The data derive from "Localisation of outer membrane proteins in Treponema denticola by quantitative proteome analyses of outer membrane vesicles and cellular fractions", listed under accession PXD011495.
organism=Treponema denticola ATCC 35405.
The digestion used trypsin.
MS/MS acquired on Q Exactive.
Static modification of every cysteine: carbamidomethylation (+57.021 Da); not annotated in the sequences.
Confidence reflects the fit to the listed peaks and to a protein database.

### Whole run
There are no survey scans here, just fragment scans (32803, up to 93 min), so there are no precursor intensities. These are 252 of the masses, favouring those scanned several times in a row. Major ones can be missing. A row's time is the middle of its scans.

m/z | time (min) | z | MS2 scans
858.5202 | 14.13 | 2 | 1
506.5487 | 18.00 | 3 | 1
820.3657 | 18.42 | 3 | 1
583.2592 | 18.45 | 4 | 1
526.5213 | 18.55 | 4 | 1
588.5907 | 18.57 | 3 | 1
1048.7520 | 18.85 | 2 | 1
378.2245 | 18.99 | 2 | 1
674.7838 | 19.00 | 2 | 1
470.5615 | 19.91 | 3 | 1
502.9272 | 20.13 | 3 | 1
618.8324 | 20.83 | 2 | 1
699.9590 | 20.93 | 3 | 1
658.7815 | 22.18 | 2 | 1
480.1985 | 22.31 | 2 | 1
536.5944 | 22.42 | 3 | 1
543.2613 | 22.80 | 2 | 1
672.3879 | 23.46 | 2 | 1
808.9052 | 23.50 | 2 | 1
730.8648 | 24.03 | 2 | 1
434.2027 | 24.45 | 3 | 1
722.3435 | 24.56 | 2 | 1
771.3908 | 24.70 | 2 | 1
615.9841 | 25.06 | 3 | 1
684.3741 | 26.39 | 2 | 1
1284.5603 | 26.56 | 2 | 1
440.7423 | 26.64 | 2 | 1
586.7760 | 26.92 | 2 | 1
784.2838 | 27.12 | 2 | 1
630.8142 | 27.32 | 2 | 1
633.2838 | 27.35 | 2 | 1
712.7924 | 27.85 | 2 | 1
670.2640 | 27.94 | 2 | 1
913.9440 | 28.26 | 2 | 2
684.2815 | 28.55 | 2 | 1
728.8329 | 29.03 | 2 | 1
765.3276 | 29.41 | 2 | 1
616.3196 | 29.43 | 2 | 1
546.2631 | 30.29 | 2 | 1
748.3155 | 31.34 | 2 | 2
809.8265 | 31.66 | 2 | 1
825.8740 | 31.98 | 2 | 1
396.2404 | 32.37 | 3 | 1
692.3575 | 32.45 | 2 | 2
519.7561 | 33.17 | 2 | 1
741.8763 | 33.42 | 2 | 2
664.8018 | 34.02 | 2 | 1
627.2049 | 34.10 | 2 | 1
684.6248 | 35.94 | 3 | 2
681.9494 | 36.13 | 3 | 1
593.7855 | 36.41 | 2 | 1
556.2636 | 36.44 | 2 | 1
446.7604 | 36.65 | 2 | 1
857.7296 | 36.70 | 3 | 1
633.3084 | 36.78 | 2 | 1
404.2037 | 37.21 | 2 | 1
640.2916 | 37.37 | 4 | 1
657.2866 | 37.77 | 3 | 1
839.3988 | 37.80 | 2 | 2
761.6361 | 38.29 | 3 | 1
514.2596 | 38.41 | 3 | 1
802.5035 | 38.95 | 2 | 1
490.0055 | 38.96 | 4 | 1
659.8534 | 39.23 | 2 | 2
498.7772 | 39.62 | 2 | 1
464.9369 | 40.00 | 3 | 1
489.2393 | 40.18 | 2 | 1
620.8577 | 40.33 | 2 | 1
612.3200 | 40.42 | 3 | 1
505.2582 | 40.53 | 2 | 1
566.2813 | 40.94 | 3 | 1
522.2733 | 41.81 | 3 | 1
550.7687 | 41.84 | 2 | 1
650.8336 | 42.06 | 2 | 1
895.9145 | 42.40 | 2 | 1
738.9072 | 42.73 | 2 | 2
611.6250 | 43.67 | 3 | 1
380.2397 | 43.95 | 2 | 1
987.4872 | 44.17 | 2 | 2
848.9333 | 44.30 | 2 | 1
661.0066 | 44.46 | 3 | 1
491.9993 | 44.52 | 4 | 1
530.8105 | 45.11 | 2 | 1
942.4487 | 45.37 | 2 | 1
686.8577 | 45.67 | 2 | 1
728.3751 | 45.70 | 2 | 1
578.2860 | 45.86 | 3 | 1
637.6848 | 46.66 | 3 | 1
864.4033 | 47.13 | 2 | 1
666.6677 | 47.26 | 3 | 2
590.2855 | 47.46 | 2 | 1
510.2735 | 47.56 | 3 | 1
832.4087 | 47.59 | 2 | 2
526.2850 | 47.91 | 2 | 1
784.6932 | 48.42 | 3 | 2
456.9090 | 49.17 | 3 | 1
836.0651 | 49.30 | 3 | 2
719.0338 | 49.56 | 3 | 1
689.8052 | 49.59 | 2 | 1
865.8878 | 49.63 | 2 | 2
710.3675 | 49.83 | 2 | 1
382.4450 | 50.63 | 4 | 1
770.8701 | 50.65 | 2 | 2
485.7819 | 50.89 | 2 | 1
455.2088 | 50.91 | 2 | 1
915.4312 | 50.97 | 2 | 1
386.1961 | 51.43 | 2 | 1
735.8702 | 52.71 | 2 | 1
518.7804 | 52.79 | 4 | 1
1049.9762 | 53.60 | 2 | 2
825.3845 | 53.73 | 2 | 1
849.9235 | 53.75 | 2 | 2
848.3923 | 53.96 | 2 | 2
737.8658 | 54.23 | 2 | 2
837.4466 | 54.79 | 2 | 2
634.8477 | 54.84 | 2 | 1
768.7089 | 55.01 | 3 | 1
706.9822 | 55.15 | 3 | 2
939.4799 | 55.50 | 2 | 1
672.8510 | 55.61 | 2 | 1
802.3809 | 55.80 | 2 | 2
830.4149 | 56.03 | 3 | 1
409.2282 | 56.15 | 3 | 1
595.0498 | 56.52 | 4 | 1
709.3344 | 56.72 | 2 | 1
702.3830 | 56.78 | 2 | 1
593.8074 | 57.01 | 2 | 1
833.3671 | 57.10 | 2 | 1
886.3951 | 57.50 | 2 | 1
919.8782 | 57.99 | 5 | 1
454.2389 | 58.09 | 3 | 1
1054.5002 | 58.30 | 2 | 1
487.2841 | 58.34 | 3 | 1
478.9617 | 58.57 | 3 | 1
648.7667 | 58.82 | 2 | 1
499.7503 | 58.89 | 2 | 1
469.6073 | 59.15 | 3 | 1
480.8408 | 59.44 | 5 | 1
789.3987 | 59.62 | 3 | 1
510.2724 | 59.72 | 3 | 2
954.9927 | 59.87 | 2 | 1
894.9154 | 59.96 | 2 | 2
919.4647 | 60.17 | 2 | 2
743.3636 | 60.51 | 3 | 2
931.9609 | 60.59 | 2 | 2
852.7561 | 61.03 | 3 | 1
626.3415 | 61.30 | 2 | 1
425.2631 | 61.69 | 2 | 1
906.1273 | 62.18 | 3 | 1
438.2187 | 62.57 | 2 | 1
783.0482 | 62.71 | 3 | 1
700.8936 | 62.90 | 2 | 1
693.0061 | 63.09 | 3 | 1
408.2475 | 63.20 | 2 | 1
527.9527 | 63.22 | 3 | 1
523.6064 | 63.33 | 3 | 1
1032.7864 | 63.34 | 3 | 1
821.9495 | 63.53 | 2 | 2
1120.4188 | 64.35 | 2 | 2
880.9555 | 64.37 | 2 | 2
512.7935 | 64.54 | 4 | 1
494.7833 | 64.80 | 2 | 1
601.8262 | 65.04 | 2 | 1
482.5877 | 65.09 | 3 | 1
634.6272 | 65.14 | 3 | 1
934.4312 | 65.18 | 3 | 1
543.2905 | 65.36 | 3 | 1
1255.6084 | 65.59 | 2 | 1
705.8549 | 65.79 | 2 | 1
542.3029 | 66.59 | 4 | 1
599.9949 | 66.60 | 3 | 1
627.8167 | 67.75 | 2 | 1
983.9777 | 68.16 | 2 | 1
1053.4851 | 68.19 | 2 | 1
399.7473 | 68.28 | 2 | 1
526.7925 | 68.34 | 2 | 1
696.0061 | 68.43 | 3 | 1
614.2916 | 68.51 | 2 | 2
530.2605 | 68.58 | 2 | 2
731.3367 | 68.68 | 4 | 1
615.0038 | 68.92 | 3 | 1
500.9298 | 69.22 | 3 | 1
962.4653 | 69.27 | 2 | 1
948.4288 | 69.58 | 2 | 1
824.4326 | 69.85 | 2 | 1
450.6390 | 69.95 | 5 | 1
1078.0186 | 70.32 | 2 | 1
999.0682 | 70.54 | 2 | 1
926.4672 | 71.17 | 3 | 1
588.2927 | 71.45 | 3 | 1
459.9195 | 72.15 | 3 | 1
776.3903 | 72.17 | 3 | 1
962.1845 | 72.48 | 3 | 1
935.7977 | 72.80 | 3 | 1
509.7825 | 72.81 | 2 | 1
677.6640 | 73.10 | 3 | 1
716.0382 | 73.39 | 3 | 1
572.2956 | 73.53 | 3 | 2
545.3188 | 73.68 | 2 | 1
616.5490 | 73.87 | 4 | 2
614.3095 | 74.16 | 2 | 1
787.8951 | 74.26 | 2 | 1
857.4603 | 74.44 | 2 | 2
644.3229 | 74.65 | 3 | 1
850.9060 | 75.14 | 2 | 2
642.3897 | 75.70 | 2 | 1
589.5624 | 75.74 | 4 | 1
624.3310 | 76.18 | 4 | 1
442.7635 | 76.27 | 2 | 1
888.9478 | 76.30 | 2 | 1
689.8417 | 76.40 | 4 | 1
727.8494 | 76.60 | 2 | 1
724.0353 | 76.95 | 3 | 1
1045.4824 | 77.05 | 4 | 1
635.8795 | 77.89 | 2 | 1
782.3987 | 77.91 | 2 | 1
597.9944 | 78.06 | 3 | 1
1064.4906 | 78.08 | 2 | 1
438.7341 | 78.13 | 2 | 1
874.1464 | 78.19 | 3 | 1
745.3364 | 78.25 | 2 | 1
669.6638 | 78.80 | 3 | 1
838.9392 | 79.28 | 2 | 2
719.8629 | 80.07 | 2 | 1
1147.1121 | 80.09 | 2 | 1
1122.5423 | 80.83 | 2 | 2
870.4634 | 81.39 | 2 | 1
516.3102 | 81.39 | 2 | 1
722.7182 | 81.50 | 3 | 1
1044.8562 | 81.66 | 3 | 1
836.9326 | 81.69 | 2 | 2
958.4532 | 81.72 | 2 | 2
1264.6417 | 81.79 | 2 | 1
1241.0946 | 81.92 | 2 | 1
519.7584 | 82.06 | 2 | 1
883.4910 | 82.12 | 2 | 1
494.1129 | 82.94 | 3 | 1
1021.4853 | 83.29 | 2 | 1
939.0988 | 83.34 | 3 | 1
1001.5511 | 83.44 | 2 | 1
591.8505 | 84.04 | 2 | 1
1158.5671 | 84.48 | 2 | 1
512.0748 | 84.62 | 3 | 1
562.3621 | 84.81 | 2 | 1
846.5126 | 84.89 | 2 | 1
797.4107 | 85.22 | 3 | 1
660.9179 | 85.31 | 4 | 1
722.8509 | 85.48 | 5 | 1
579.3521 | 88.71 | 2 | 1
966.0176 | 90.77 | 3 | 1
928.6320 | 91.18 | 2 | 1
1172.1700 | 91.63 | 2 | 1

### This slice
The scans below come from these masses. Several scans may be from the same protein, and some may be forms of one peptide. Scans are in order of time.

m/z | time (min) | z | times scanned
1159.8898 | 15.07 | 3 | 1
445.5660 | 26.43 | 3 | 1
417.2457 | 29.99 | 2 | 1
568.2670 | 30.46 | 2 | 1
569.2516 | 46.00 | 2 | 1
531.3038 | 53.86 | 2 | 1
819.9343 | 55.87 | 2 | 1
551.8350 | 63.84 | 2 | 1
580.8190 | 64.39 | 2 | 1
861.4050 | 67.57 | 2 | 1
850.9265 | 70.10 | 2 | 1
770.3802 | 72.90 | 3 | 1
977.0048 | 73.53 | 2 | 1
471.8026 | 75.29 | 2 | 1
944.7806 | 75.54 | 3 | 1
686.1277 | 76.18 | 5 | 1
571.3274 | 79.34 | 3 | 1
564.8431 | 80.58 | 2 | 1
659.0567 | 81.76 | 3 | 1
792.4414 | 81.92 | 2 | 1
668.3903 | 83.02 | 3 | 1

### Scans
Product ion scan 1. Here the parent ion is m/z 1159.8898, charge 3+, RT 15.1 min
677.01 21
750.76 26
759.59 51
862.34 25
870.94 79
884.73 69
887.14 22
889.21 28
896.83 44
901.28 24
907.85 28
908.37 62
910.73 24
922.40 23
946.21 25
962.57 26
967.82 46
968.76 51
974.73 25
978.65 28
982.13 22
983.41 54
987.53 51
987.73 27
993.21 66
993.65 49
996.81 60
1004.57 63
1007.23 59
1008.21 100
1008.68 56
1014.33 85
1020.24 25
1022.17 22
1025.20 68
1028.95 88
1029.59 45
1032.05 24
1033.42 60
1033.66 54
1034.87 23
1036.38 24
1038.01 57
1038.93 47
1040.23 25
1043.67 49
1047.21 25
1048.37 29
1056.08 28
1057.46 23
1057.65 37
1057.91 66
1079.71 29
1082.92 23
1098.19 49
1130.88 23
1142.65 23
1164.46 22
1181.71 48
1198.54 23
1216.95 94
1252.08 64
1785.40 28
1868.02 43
Assignments: no ion series assigned
Proposed peptide: no reliable match

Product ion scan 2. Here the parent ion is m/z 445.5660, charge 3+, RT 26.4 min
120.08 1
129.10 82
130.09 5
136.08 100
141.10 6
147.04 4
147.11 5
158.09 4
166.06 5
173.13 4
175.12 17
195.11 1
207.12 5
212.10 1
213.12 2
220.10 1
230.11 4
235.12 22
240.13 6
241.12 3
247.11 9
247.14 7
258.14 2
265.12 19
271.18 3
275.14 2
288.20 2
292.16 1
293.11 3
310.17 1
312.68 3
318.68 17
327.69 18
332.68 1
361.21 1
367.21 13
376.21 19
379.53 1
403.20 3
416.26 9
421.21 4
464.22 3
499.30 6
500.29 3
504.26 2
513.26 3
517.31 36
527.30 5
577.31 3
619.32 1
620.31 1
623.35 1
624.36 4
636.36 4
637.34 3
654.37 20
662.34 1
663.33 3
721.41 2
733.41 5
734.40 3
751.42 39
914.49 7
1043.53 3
Assignments:
175.12  y1 +R
288.20  y2 +I
416.26  y3 +Q
517.31  y4 +T
654.37  y5 +H
327.69  y5(2+)
751.42  y6 +P
376.21  y6(2+)
914.49  y7 +Y
1043.53  y8 +E
292.16  b2 +YK
421.21  b3 +E
158.09  y1-NH3
271.18  y2-NH3
499.30  y4-H2O
500.29  y4-NH3
636.36  y5-H2O
637.34  y5-NH3
318.68  y5-H2O(2+)
733.41  y6-H2O
734.40  y6-NH3
367.21  y6-H2O(2+)
513.26  y8-H2O(2+)
577.31  y9-H2O(2+)
275.14  b2-NH3
403.20  b3-H2O
207.12  internal PH-CO
212.10  internal TQ-H2O
230.11  internal TQ
235.12  internal PH
240.13  internal KE-H2O
258.14  internal KE
265.12  internal EY-CO
293.11  internal EY
464.22  internal PHTQ
136.08  imm. Y
Proposed peptide: YKEYPHTQIR, firm, 99%

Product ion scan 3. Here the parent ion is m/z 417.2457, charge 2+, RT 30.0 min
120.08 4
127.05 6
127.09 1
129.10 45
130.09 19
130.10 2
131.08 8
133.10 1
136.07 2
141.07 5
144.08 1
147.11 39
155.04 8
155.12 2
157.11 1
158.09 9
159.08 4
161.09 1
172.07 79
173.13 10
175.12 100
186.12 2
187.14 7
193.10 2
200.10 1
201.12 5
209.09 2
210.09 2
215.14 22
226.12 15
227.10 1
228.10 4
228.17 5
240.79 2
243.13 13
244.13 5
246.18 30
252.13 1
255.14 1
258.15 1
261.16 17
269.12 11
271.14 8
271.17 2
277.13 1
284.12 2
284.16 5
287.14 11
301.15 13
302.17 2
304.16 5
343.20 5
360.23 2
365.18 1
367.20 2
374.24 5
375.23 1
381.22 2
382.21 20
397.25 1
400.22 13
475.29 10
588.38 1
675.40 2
Assignments: no ion series assigned
Proposed peptide: none found

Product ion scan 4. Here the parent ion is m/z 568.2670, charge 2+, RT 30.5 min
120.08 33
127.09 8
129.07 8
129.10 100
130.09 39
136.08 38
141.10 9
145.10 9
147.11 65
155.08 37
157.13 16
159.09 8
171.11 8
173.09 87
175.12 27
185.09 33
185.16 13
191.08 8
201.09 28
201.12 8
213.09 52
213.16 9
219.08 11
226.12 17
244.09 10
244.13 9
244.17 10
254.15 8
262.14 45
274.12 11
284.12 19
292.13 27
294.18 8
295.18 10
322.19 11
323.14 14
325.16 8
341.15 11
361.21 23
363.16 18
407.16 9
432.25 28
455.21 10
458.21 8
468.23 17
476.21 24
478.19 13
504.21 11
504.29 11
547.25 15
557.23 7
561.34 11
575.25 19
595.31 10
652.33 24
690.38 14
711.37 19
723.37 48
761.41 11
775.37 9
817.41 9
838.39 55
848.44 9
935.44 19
Assignments:
147.11  y1 +K
262.14  y2 +D
361.21  y3 +V
432.25  y4 +A
595.31  y5 +Y
652.33  y6 +G
723.37  y7 +A
838.39  y8 +D
935.44  y9 +P
468.23  y9(2+)
201.09  b2 +AE
129.10  y1-H2O
130.09  y1-NH3
244.13  y2-H2O
173.09  a2
129.07  internal AG
171.11  internal AV
185.09  internal PD-CO
213.09  internal PD
244.09  internal DAG
284.12  internal PDA
292.13  internal AGY
341.15  internal PDAG
363.16  internal AGYA
407.16  internal DAGY
504.21  internal PDAGY
575.25  internal PDAGYA
136.08  imm. Y
Proposed peptide: AEPDAGYAVDK, firm, 99%

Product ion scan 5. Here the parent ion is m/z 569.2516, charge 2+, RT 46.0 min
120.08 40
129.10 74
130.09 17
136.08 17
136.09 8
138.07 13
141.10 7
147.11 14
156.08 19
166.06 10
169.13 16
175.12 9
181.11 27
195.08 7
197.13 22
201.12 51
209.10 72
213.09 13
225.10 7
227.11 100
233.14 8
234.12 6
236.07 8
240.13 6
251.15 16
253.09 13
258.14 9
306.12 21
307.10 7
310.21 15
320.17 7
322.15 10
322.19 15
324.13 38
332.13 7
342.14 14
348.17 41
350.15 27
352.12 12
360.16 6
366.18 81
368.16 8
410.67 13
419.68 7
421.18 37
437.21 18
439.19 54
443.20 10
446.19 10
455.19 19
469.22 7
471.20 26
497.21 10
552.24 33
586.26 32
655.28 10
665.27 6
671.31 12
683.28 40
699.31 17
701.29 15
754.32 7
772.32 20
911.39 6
Assignments:
227.11  y2 +HA
342.14  y3 +D
439.19  y4 +P
586.26  y5 +F
701.29  y6 +D
772.32  y7 +A
455.19  y8(2+) +H
366.18  b3 +DLH
437.21  b4 +A
552.24  b5 +D
699.31  b6 +F
911.39  b8 +PD
209.10  y2-H2O
324.13  y3-H2O
421.18  y4-H2O
683.28  y6-H2O
754.32  y7-H2O
446.19  y8-H2O(2+)
348.17  b3-H2O
201.12  a2
671.31  a6
213.09  internal PD
225.10  internal DH-CO
251.15  internal LH
253.09  internal DH
322.19  internal LHA
350.15  internal PDH
360.16  internal DFP
471.20  internal HADF
497.21  internal FPDH
120.08  imm. F
Proposed peptide: DLHADFPDHA, firm, 99%

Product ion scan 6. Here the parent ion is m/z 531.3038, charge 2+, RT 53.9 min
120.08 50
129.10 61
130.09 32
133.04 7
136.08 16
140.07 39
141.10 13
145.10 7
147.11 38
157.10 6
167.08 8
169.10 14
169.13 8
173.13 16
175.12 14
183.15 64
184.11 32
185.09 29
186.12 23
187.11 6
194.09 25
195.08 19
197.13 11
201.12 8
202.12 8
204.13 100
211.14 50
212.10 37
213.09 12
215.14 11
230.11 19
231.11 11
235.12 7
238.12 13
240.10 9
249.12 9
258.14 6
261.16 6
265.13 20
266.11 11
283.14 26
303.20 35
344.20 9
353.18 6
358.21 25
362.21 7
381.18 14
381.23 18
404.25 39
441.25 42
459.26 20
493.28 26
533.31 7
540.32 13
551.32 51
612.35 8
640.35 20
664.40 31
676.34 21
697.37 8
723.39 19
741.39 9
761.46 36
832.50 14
Assignments:
147.11  y1 +K
204.13  y2 +G
303.20  y3 +V
404.25  y4 +T
551.32  y5 +F
664.40  y6 +L
761.46  y7 +P
381.23  y7(2+)
832.50  y8 +A
230.11  b2 +QT
129.10  y1-H2O
130.09  y1-NH3
186.12  y2-H2O
187.11  y2-NH3
533.31  y5-H2O
212.10  b2-H2O
213.09  b2-NH3
283.14  b3-H2O
381.18  b4-NH3
493.28  b5-H2O
640.35  b6-H2O
741.39  b7-H2O
202.12  a2
141.10  internal AP-CO
157.10  internal VG
169.10  internal AP
173.13  internal TV-CO
183.15  internal PL-CO
201.12  internal TV
211.14  internal PL
231.11  internal FT-H2O
249.12  internal FT
258.14  internal TVG
261.16  internal LF
344.20  internal LFT-H2O
358.21  internal PLF
362.21  internal LFT
459.26  internal PLFT
120.08  imm. F
Proposed peptide: QTAPLFTVGK, firm, 99%

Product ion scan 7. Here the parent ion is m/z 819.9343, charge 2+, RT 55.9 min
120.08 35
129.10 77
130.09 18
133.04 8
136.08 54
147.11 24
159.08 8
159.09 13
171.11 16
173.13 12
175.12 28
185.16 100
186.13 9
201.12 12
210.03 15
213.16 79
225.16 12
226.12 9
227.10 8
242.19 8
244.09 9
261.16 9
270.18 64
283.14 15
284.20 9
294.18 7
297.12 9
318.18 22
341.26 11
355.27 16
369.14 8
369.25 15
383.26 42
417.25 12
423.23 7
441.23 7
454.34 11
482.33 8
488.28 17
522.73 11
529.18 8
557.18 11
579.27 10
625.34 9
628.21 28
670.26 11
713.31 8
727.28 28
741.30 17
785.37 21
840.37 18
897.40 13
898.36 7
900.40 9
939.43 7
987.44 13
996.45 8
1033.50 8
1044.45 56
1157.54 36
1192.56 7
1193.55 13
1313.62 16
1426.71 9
Assignments:
147.11  y1 +K
261.16  y2 +N
318.18  y3 +G
417.25  y4 +V
488.28  y5 +A
625.34  y6 +H
785.37  y7 +C
900.40  y8 +D
987.44  y9 +S
1044.45  y10 +G
522.73  y10(2+)
1157.54  y11 +I
579.27  y11(2+)
1313.62  y13 +GV
1426.71  y14 +L
213.16  b2 +LV
383.26  b4 +LG
482.33  b5 +V
129.10  y1-H2O
130.09  y1-NH3
185.16  a2
355.27  a4
454.34  a5
171.11  internal LG
270.18  internal VLG
369.14  internal CHA
369.25  internal VLGV
133.04  imm. C(cam)
Proposed peptide: LVLGVIGSDCHAVGNK, firm, 99%

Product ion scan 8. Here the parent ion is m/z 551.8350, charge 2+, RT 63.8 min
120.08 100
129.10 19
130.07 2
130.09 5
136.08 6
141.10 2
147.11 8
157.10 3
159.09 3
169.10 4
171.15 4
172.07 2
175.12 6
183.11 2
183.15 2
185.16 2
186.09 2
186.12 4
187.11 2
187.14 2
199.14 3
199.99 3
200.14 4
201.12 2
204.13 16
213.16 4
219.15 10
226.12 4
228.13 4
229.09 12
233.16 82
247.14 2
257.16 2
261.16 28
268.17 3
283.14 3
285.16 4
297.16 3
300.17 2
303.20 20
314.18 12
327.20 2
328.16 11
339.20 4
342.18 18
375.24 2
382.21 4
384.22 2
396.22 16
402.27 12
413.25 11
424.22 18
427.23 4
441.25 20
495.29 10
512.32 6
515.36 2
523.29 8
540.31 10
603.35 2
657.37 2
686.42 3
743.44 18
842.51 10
Assignments:
147.11  y1 +K
204.13  y2 +G
303.20  y3 +V
402.27  y4 +V
515.36  y5 +I
686.42  y7 +GN
743.44  y8 +G
842.51  y9 +V
495.29  y10(2+) +F
261.16  b2 +LF
129.10  y1-H2O
130.09  y1-NH3
186.12  y2-H2O
187.11  y2-NH3
233.16  a2
157.10  internal VG
171.15  internal VV-CO
172.07  internal GN
185.16  internal IV-CO
199.14  internal VV
200.14  internal NI-CO
213.16  internal IV
219.15  internal FV-CO
228.13  internal NI
229.09  internal GGN
247.14  internal FV
285.16  internal GNI
327.20  internal NIV
328.16  internal VGGN
342.18  internal GGNI
384.22  internal GNIV
120.08  imm. F
Proposed peptide: LFVGGNIVVGK, firm, 99%

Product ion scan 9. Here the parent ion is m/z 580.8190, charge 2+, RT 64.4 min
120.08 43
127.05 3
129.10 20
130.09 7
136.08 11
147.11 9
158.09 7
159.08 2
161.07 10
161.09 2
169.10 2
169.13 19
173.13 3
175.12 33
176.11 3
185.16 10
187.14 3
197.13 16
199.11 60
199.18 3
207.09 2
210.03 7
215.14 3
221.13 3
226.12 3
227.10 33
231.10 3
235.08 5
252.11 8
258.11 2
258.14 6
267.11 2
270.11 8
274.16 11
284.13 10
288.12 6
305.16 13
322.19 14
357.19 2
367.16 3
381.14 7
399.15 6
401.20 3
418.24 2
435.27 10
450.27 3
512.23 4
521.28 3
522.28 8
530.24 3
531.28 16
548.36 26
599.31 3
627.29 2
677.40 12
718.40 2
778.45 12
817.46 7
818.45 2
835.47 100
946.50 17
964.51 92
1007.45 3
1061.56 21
Assignments:
175.12  y1 +R
322.19  y2 +F
435.27  y3 +I
548.36  y4 +L
677.40  y5 +E
778.45  y6 +T
835.47  y7 +G
418.24  y7(2+)
964.51  y8 +E
1061.56  y9 +P
531.28  y9(2+)
197.13  b2 +VP
158.09  y1-NH3
305.16  y2-NH3
817.46  y7-H2O
818.45  y7-NH3
946.50  y8-H2O
522.28  y9-H2O(2+)
169.13  a2
159.08  internal GT
199.11  internal PE-CO
227.10  internal PE
231.10  internal TE
270.11  internal EGT-H2O
284.13  internal PEG
288.12  internal EGT
401.20  internal GTEL
627.29  internal PEGTEL
120.08  imm. F
Proposed peptide: VPEGTELIFR, firm, 99%

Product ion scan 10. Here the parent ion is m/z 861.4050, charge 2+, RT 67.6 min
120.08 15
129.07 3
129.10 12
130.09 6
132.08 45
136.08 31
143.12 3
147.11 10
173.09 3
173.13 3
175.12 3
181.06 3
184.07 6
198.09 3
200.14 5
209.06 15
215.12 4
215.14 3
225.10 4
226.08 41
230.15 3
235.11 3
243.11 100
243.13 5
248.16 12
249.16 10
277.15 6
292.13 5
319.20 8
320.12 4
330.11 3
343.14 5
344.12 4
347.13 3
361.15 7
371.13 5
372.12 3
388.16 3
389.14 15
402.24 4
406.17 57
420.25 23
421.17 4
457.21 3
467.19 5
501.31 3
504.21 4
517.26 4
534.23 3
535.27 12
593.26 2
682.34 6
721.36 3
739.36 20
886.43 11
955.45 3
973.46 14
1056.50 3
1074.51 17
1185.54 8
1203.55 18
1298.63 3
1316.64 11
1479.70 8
Assignments:
147.11  y1 +K
248.16  y2 +T
319.20  y3 +A
420.25  y4 +T
535.27  y5 +D
682.34  y6 +F
739.36  y7 +G
886.43  y8 +F
973.46  y9 +S
1074.51  y10 +T
1203.55  y11 +E
1316.64  y12 +I
1479.70  y13 +Y
243.11  b2 +NQ
406.17  b3 +Y
129.10  y1-H2O
130.09  y1-NH3
230.15  y2-H2O
402.24  y4-H2O
517.26  y5-H2O
721.36  y7-H2O
955.45  y9-H2O
1056.50  y10-H2O
1185.54  y11-H2O
1298.63  y12-H2O
225.10  b2-H2O
226.08  b2-NH3
389.14  b3-NH3
215.12  a2
173.09  internal TA
215.14  internal IE-CO
235.11  internal SF
243.13  internal IE
249.16  internal YI-CO
277.15  internal YI
292.13  internal QY
320.12  internal GFD
421.17  internal GFDT
467.19  internal FGFD
120.08  imm. F
136.08  imm. Y
Proposed peptide: NQYIETSFGFDTATK, firm, 99%

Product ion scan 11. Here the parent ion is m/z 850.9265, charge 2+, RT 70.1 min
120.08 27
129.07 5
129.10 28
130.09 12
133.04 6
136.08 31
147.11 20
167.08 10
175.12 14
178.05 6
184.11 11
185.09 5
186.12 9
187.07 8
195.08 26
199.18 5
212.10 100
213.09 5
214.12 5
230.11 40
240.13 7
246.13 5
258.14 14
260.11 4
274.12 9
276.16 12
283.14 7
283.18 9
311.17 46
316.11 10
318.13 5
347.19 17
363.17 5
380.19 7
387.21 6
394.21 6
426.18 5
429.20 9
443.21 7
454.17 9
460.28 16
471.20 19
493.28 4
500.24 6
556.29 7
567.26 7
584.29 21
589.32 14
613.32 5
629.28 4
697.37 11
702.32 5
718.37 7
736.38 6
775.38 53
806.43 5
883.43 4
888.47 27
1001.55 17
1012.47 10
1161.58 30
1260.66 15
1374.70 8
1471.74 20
Assignments:
147.11  y1 +K
276.16  y2 +E
347.19  y3 +A
460.28  y4 +L
589.32  y5 +E
718.37  y6 +E
775.38  y7 +G
888.47  y8 +I
1001.55  y9 +L
1161.58  y10 +C
1260.66  y11 +V
1374.70  y12 +N
1471.74  y13 +P
736.38  y13(2+)
230.11  b2 +TQ
129.10  y1-H2O
130.09  y1-NH3
258.14  y2-H2O
212.10  b2-H2O
213.09  b2-NH3
186.12  internal NV-CO
187.07  internal GE
214.12  internal NV
246.13  internal CL-CO
260.11  internal VC
274.12  internal CL
311.17  internal PNV
316.11  internal GEE
387.21  internal CLI
429.20  internal IGEE
471.20  internal PNVC
584.29  internal PNVCL
697.37  internal PNVCLI
133.04  imm. C(cam)
Proposed peptide: TQPNVCLIGEELAEK, firm, 99%

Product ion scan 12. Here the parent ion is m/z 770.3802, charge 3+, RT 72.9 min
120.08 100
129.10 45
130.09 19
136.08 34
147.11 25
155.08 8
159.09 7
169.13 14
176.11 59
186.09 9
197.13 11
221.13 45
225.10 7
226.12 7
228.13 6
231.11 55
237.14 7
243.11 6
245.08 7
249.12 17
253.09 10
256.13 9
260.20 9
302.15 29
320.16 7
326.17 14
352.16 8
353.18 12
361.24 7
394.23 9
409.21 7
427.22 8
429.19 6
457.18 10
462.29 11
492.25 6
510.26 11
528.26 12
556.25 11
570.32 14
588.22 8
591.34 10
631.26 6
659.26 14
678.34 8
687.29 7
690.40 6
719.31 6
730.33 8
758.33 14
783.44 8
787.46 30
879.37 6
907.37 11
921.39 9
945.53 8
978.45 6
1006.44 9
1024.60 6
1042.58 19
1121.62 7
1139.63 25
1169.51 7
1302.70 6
Assignments:
147.11  y1 +K
260.20  y2 +I
361.24  y3 +T
462.29  y4 +T
591.34  y5 +E
690.40  y6 +V
787.46  y7 +P
394.23  y7(2+)
945.53  y9 +GT
1042.58  y10 +P
1139.63  y11 +P
570.32  y11(2+)
1302.70  y12 +Y
249.12  b2 +FT
320.16  b3 +A
907.37  b8
1006.44  b9 +V
1169.51  b10 +Y
129.10  y1-H2O
130.09  y1-NH3
1121.62  y11-H2O
231.11  b2-H2O
302.15  b3-H2O
221.13  a2
978.45  a9
155.08  internal PG
169.13  internal PV-CO
197.13  internal PV
225.10  internal DH-CO
237.14  internal HV
253.09  internal DH
256.13  internal PGT
326.17  internal PVE
352.16  internal DHV
353.18  internal PPGT
427.22  internal TPVE
457.18  internal GFDH
120.08  imm. F
136.08  imm. Y
Proposed peptide: FTAMGFDHVYPPGTPVETTIK selected as M+1, firm, 99%

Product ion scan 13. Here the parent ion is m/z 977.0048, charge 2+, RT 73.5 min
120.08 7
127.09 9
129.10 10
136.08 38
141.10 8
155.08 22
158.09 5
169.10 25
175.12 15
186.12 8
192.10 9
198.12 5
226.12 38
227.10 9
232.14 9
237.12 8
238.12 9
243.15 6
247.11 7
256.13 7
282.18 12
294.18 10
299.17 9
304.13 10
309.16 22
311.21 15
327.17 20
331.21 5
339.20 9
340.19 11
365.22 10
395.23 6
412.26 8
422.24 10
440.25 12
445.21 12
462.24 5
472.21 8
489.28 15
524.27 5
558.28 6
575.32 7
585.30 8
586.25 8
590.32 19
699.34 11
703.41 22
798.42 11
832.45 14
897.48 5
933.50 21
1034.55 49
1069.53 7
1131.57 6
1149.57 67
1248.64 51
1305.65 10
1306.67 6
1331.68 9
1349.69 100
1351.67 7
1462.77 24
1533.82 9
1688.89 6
Assignments:
175.12  y1 +R
232.14  y2 +G
331.21  y3 +V
489.28  y5 +GT
590.32  y6 +T
703.41  y7 +L
832.45  y8 +E
933.50  y9 +T
1034.55  y10 +T
1149.57  y11 +D
1248.64  y12 +V
1349.69  y13 +T
1462.77  y14 +L
1533.82  y15 +A
158.09  y1-NH3
1131.57  y11-H2O
1331.68  y13-H2O
247.11  b2-H2O
304.13  b3-H2O
472.21  b5-H2O
585.30  b6-H2O
237.12  a2
127.09  internal GP-CO
141.10  internal PA-CO
155.08  internal GP
169.10  internal PA
226.12  internal GPA
238.12  internal TGP-H2O
256.13  internal TGP
282.18  internal PAL
327.17  internal TGPA
339.20  internal GPAL
136.08  imm. Y
Proposed peptide: YTGPALTVDTTELTGTVGR selected as M+1, firm, 99%

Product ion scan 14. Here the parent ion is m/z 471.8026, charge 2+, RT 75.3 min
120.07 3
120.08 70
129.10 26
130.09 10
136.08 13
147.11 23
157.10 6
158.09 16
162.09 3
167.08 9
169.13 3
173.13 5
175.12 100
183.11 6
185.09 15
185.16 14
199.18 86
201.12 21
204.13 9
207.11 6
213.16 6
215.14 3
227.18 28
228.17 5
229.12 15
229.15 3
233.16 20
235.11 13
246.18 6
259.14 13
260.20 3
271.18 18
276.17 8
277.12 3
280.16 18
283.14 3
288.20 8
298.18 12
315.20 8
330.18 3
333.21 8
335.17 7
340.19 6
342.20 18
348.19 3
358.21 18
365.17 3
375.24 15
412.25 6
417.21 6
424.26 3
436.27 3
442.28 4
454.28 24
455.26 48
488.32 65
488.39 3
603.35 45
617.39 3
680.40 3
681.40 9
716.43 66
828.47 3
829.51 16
Assignments:
175.12  y1 +R
276.17  y2 +T
375.24  y3 +V
488.32  y4 +L
603.35  y5 +D
716.43  y6 +I
829.51  y7 +L
227.18  b2 +LL
158.09  y1-NH3
259.14  y2-NH3
358.21  y3-NH3
199.18  a2
173.13  internal VT-CO
183.11  internal VT-H2O
185.16  internal LV-CO
201.12  internal VT
213.16  internal LV
229.12  internal ID
342.20  internal LID
Proposed peptide: LLIDLVTR, firm, 99%

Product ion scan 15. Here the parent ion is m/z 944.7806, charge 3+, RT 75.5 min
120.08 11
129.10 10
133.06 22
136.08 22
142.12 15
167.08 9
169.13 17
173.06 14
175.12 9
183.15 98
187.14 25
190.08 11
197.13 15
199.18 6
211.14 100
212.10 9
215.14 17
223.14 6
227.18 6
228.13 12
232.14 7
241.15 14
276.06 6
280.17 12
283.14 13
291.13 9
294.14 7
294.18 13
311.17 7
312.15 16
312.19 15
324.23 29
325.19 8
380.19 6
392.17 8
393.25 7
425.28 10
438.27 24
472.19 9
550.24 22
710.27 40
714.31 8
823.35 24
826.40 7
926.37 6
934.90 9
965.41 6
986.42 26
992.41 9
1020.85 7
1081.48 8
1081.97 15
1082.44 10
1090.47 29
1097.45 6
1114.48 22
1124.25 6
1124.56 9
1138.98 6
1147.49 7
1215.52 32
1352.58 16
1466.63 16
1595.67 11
Assignments:
175.12  y1 +R
232.14  y2 +G
392.17  y3 +C
550.24  y5 +GT
710.27  y6 +C
823.35  y7 +I
986.42  y8 +Y
1114.48  y9 +Q
1215.52  y10 +T
1352.58  y11 +H
1466.63  y12 +N
1595.67  y13 +E
934.90  y15(2+) +CL
992.41  y16(2+) +D
1090.47  y18(2+) +PV
1147.49  y19(2+) +N
215.14  b2 +IT
312.19  b3 +P
425.28  b4 +L
1097.45  y9-NH3
926.37  y15-NH3(2+)
1138.98  y19-NH3(2+)
197.13  b2-H2O
294.18  b3-H2O
187.14  a2
183.15  internal PL-CO
199.18  internal LL-CO
211.14  internal PL
212.10  internal NP
227.18  internal LL
228.13  internal LN
276.06  internal DC
311.17  internal NPV
312.15  internal PVD
324.23  internal PLL
325.19  internal LNP
438.27  internal PLLN
472.19  internal PVDC
714.31  internal PVDCLE
136.08  imm. Y
Proposed peptide: ITPLLNPVDCLENHTQYICGTCGR selected as M+1, firm, 98%

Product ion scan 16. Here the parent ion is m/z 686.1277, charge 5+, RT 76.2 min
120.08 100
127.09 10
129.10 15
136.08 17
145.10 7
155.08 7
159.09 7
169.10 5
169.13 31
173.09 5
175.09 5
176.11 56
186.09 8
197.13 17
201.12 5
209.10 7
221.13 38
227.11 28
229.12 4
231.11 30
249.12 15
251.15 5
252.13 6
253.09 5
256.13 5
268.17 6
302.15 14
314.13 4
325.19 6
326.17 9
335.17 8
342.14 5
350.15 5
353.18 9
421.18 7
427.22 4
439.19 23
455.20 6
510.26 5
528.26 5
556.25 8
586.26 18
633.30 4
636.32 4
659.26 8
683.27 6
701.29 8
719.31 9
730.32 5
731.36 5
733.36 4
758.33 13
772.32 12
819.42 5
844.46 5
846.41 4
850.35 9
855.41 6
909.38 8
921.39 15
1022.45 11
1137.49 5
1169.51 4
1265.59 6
Compared with scan 5, this peptide measures about 2289.11 Da heavier. Shared peaks include that scan's y2, y3, y4, y5, y6, y7 and y8(2+).
Assignments:
227.11  y2 +HA
342.14  y3 +D
439.19  y4 +P
586.26  y5 +F
701.29  y6 +D
772.32  y7 +A
909.38  y8 +H
455.20  y8(2+)
1137.49  y10 +DL
1265.59  y11 +K
633.30  y11(2+)
855.41  y15(2+)
249.12  b2 +FT
1169.51  b10
209.10  y2-H2O
421.18  y4-H2O
683.27  y6-H2O
731.36  y13-H2O(2+)
846.41  y15-H2O(2+)
231.11  b2-H2O
302.15  b3-H2O
221.13  a2
127.09  internal PG-CO
145.10  internal TA-CO
155.08  internal PG
169.13  internal PV-CO
173.09  internal TA
197.13  internal PV
201.12  internal VE-CO
229.12  internal VE
251.15  internal LH
252.13  internal PPG
253.09  internal DH
256.13  internal PGT
326.17  internal PVE
350.15  internal PDH
353.18  internal PPGT
427.22  internal TPVE
120.08  imm. F
136.08  imm. Y
Proposed peptide: FTAMGFDHVYPPGTPVETTIKDLHADFPDHA, good, 90%

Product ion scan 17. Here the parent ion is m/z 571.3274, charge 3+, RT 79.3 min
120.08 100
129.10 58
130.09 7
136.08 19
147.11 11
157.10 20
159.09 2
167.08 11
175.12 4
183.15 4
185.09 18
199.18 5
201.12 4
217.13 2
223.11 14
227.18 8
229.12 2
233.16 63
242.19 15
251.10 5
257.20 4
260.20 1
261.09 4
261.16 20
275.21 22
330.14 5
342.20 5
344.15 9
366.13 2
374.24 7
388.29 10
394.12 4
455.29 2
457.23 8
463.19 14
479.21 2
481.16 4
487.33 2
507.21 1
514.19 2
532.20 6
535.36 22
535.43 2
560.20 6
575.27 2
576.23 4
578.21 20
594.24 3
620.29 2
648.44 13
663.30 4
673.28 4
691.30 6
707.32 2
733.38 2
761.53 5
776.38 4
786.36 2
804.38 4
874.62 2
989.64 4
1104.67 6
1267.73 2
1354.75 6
Assignments:
147.11  y1 +K
275.21  y2 +K
388.29  y3 +L
535.36  y4 +F
648.44  y5 +L
761.53  y6 +L
874.62  y7 +L
989.64  y8 +D
1104.67  y9 +D
1267.73  y10 +Y
1354.75  y11 +S
261.16  b2 +IF
129.10  y1-H2O
130.09  y1-NH3
257.20  y2-H2O
233.16  a2
157.10  internal PS-CO
167.08  internal PS-H2O
185.09  internal PS
199.18  internal LL-CO
201.12  internal DL-CO
223.11  internal SY-CO
227.18  internal LL
229.12  internal DL
242.19  internal LK
251.10  internal SY
342.20  internal DLL
344.15  internal DDL
366.13  internal SYD
374.24  internal LLF
394.12  internal YDD
455.29  internal DLLL
457.23  internal DDLL
463.19  internal PSYD
481.16  internal SYDD
487.33  internal LLLF
507.21  internal YDDL
578.21  internal PSYDD
691.30  internal PSYDDL
120.08  imm. F
136.08  imm. Y
Proposed peptide: IFPSYDDLLLFLKK, firm, 99%

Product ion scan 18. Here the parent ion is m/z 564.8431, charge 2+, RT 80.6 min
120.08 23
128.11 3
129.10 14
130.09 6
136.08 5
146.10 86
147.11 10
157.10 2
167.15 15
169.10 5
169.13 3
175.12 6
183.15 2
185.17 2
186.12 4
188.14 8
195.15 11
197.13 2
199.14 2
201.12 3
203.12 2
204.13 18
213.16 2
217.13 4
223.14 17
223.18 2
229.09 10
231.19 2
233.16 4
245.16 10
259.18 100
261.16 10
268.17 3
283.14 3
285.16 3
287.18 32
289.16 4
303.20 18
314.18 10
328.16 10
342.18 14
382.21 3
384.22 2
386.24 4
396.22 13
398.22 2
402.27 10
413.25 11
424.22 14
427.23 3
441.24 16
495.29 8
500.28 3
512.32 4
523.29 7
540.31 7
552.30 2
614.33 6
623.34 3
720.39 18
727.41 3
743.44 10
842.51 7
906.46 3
Relative to scan 8, the neutral mass is about 26.02 Da heavier. Shared peaks include that scan's y1, y2, y3, y4, y8, y9 and y10(2+). Moved by the same mass: that scan's b2 to 287.18.
Assignments:
147.11  y1 +K
204.13  y2 +G
303.20  y3 +V
402.27  y4 +V
743.44  y8
842.51  y9 +V
495.29  y10(2+) +F
287.18  b2 +[Delta:H(2)C(2)]-LF
386.24  b3 +V
500.28  b5 +GG
614.33  b6 +N
727.41  b7 +I
129.10  y1-H2O
130.09  y1-NH3
186.12  y2-H2O
259.18  a2
157.10  internal VG
185.17  internal IV-CO
199.14  internal VV
213.16  internal IV
229.09  internal GGN
328.16  internal VGGN
342.18  internal GGNI
384.22  internal GNIV
120.08  imm. F
Proposed peptide: [Delta:H(2)C(2)]-LFVGGNIVVGK, good, 90%

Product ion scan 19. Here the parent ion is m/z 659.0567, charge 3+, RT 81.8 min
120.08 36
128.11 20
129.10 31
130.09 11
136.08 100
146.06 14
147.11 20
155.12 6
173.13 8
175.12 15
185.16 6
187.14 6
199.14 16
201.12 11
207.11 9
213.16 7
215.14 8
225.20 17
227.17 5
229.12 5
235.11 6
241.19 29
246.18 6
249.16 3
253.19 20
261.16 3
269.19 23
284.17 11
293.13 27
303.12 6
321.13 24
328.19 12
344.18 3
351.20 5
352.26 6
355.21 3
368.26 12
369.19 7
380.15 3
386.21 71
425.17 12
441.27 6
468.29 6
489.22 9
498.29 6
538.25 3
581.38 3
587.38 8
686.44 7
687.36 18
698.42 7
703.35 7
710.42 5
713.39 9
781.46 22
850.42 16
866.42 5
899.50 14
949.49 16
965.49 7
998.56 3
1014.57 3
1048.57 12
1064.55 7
Assignments:
147.11  y1 +K
246.18  y2 +V
587.38  y5 +DII
686.44  y6 +V
698.42  b6
129.10  y1-H2O
130.09  y1-NH3
136.08  imm. Y
Proposed peptide: KVTLQQVTDYIVDIIVK, fair, 65%

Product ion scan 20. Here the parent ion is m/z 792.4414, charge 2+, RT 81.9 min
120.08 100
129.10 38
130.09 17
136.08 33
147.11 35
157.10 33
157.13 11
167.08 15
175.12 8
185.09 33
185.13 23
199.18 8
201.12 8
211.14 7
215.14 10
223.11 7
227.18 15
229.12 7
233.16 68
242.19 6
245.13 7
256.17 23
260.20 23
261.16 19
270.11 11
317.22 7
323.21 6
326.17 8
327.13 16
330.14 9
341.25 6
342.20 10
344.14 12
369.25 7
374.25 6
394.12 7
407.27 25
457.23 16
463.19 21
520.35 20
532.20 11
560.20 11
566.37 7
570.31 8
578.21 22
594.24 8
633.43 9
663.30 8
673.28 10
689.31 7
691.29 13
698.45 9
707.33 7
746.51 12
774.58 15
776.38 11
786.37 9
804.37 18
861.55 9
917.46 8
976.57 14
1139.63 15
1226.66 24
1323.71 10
Against scan 17, the neutral mass is about 128.09 Da lighter. Recurring here: that scan's b2 and y1. Shifted by that mass: scan 17's y3 to 260.20 (y2 here), y4 to 407.27 (y3 here), y5 to 520.35 (y4 here), y6 to 633.43 (y5 here), y7 to 746.51 (y6 here).
Assignments:
147.11  y1 +K
260.20  y2 +L
407.27  y3 +F
520.35  y4 +L
633.43  y5 +L
746.51  y6 +L
861.55  y7 +D
976.57  y8 +D
1139.63  y9 +Y
1226.66  y10 +S
1323.71  y11 +P
261.16  b2 +IF
129.10  y1-H2O
130.09  y1-NH3
242.19  y2-H2O
233.16  a2
157.10  internal PS-CO
167.08  internal PS-H2O
185.09  internal PS
199.18  internal LL-CO
201.12  internal DL-CO
227.18  internal LL
229.12  internal DL
245.13  internal FP
342.20  internal DLL
344.14  internal DDL
374.25  internal LLF
394.12  internal YDD
457.23  internal DDLL
578.21  internal PSYDD
691.29  internal PSYDDL
120.08  imm. F
136.08  imm. Y
Proposed peptide: IFPSYDDLLLFLK, firm, 99%

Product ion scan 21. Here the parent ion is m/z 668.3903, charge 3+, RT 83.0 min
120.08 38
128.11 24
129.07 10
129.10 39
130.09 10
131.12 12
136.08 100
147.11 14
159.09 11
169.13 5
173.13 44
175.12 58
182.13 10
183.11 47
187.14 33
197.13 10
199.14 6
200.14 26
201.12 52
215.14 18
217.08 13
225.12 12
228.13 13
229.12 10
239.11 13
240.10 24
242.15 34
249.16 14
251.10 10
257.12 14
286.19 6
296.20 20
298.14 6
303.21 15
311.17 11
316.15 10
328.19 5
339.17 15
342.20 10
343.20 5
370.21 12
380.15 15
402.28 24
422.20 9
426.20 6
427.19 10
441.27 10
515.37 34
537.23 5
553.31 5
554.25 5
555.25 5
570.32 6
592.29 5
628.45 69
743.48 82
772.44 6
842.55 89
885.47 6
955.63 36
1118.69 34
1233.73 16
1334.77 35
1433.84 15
Assignments:
175.12  y1 +R
303.21  y2 +K
402.28  y3 +V
515.37  y4 +I
628.45  y5 +I
743.48  y6 +D
842.55  y7 +V
955.63  y8 +I
1118.69  y9 +Y
1233.73  y10 +D
1334.77  y11 +T
1433.84  y12 +V
201.12  b2 +VT
570.32  b5 +LQQ
885.47  b8 +VTD
286.19  y2-NH3
772.44  y13-H2O(2+)
183.11  b2-H2O
296.20  b3-H2O
173.13  a2
187.14  internal TL-CO
197.13  internal TL-H2O
200.14  internal QV-CO
215.14  internal TL
217.08  internal TD
228.13  internal QV
229.12  internal DI
242.15  internal LQ
257.12  internal QQ
298.14  internal VTD-H2O
316.15  internal VTD
328.19  internal IVD
342.20  internal DII
343.20  internal TLQ
370.21  internal LQQ
380.15  internal TDY
441.27  internal IVDI
136.08  imm. Y
Proposed peptide: VTLQQVTDYIVDIIVKR, firm, 99%

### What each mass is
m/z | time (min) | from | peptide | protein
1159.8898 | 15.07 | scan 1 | no label | -
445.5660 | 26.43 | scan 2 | YKEYPHTQIR | Uncharacterized protein (Q73JK2)
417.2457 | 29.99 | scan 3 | no label | -
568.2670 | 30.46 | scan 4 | AEPDAGYAVDK | Bacterial repeat domain-containing protein (Q73PQ6)
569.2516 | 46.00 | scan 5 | DLHADFPDHA | glmS
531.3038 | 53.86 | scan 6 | QTAPLFTVGK | Uncharacterized protein (Q73JK2)
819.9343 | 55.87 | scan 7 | LVLGVIGSDCHAVGNK | glmS
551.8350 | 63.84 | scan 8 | LFVGGNIVVGK | glmS
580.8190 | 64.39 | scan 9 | VPEGTELIFR | Bacterial repeat domain-containing protein (Q73PQ6)
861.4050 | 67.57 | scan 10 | NQYIETSFGFDTATK | pfp
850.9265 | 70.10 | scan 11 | TQPNVCLIGEELAEK | pfp
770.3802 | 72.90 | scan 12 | FTAMGFDHVYPPGTPVETTIK selected as M+1 | glmS
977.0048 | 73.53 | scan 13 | YTGPALTVDTTELTGTVGR selected as M+1 | Bacterial repeat domain-containing protein (Q73PQ6)
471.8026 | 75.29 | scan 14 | LLIDLVTR | pfp
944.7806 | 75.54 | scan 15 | ITPLLNPVDCLENHTQYICGTCGR selected as M+1 | Uncharacterized protein (Q73JK2)
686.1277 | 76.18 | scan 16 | FTAMGFDHVYPPGTPVETTIKDLHADFPDHA | glmS
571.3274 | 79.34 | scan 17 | IFPSYDDLLLFLKK | Uncharacterized protein (Q73JK2)
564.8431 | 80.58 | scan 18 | [Delta:H(2)C(2)]-LFVGGNIVVGK | glmS
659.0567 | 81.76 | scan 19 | KVTLQQVTDYIVDIIVK (uncertain) | pfp, if the peptide is right
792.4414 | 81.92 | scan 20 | IFPSYDDLLLFLK | Uncharacterized protein (Q73JK2)
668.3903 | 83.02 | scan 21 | VTLQQVTDYIVDIIVKR | pfp

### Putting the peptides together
- Scans 2, 6, 15, 17 and 20: 5 peptides of Uncharacterized protein (TDE_2416, Q73JK2). These scans cover residues 12-35, 91-104 and 112-131 of its 147 residues.
- Scans 4, 9 and 13: 3 peptides of Bacterial repeat domain-containing protein (TDE_0741, Q73PQ6). These scans cover residues 159-179 and 298-316 of its 657 residues.
- Scans 5, 7, 8, 12, 16 and 18: 5 peptides of Glutamate mutase sigma subunit (glmS, P61191). These scans cover residues 7-22, 89-99 and 109-139 of its 139 residues.
- Scans 10, 11, 14 and 21: 4 peptides of Pyrophosphate--fructose 6-phosphate 1-phosphotransferase (pfp, Q73MF8). These scans cover residues 210-224, 265-279, 281-297 and 394-401 of its 560 residues. Scan 19 may belong here too.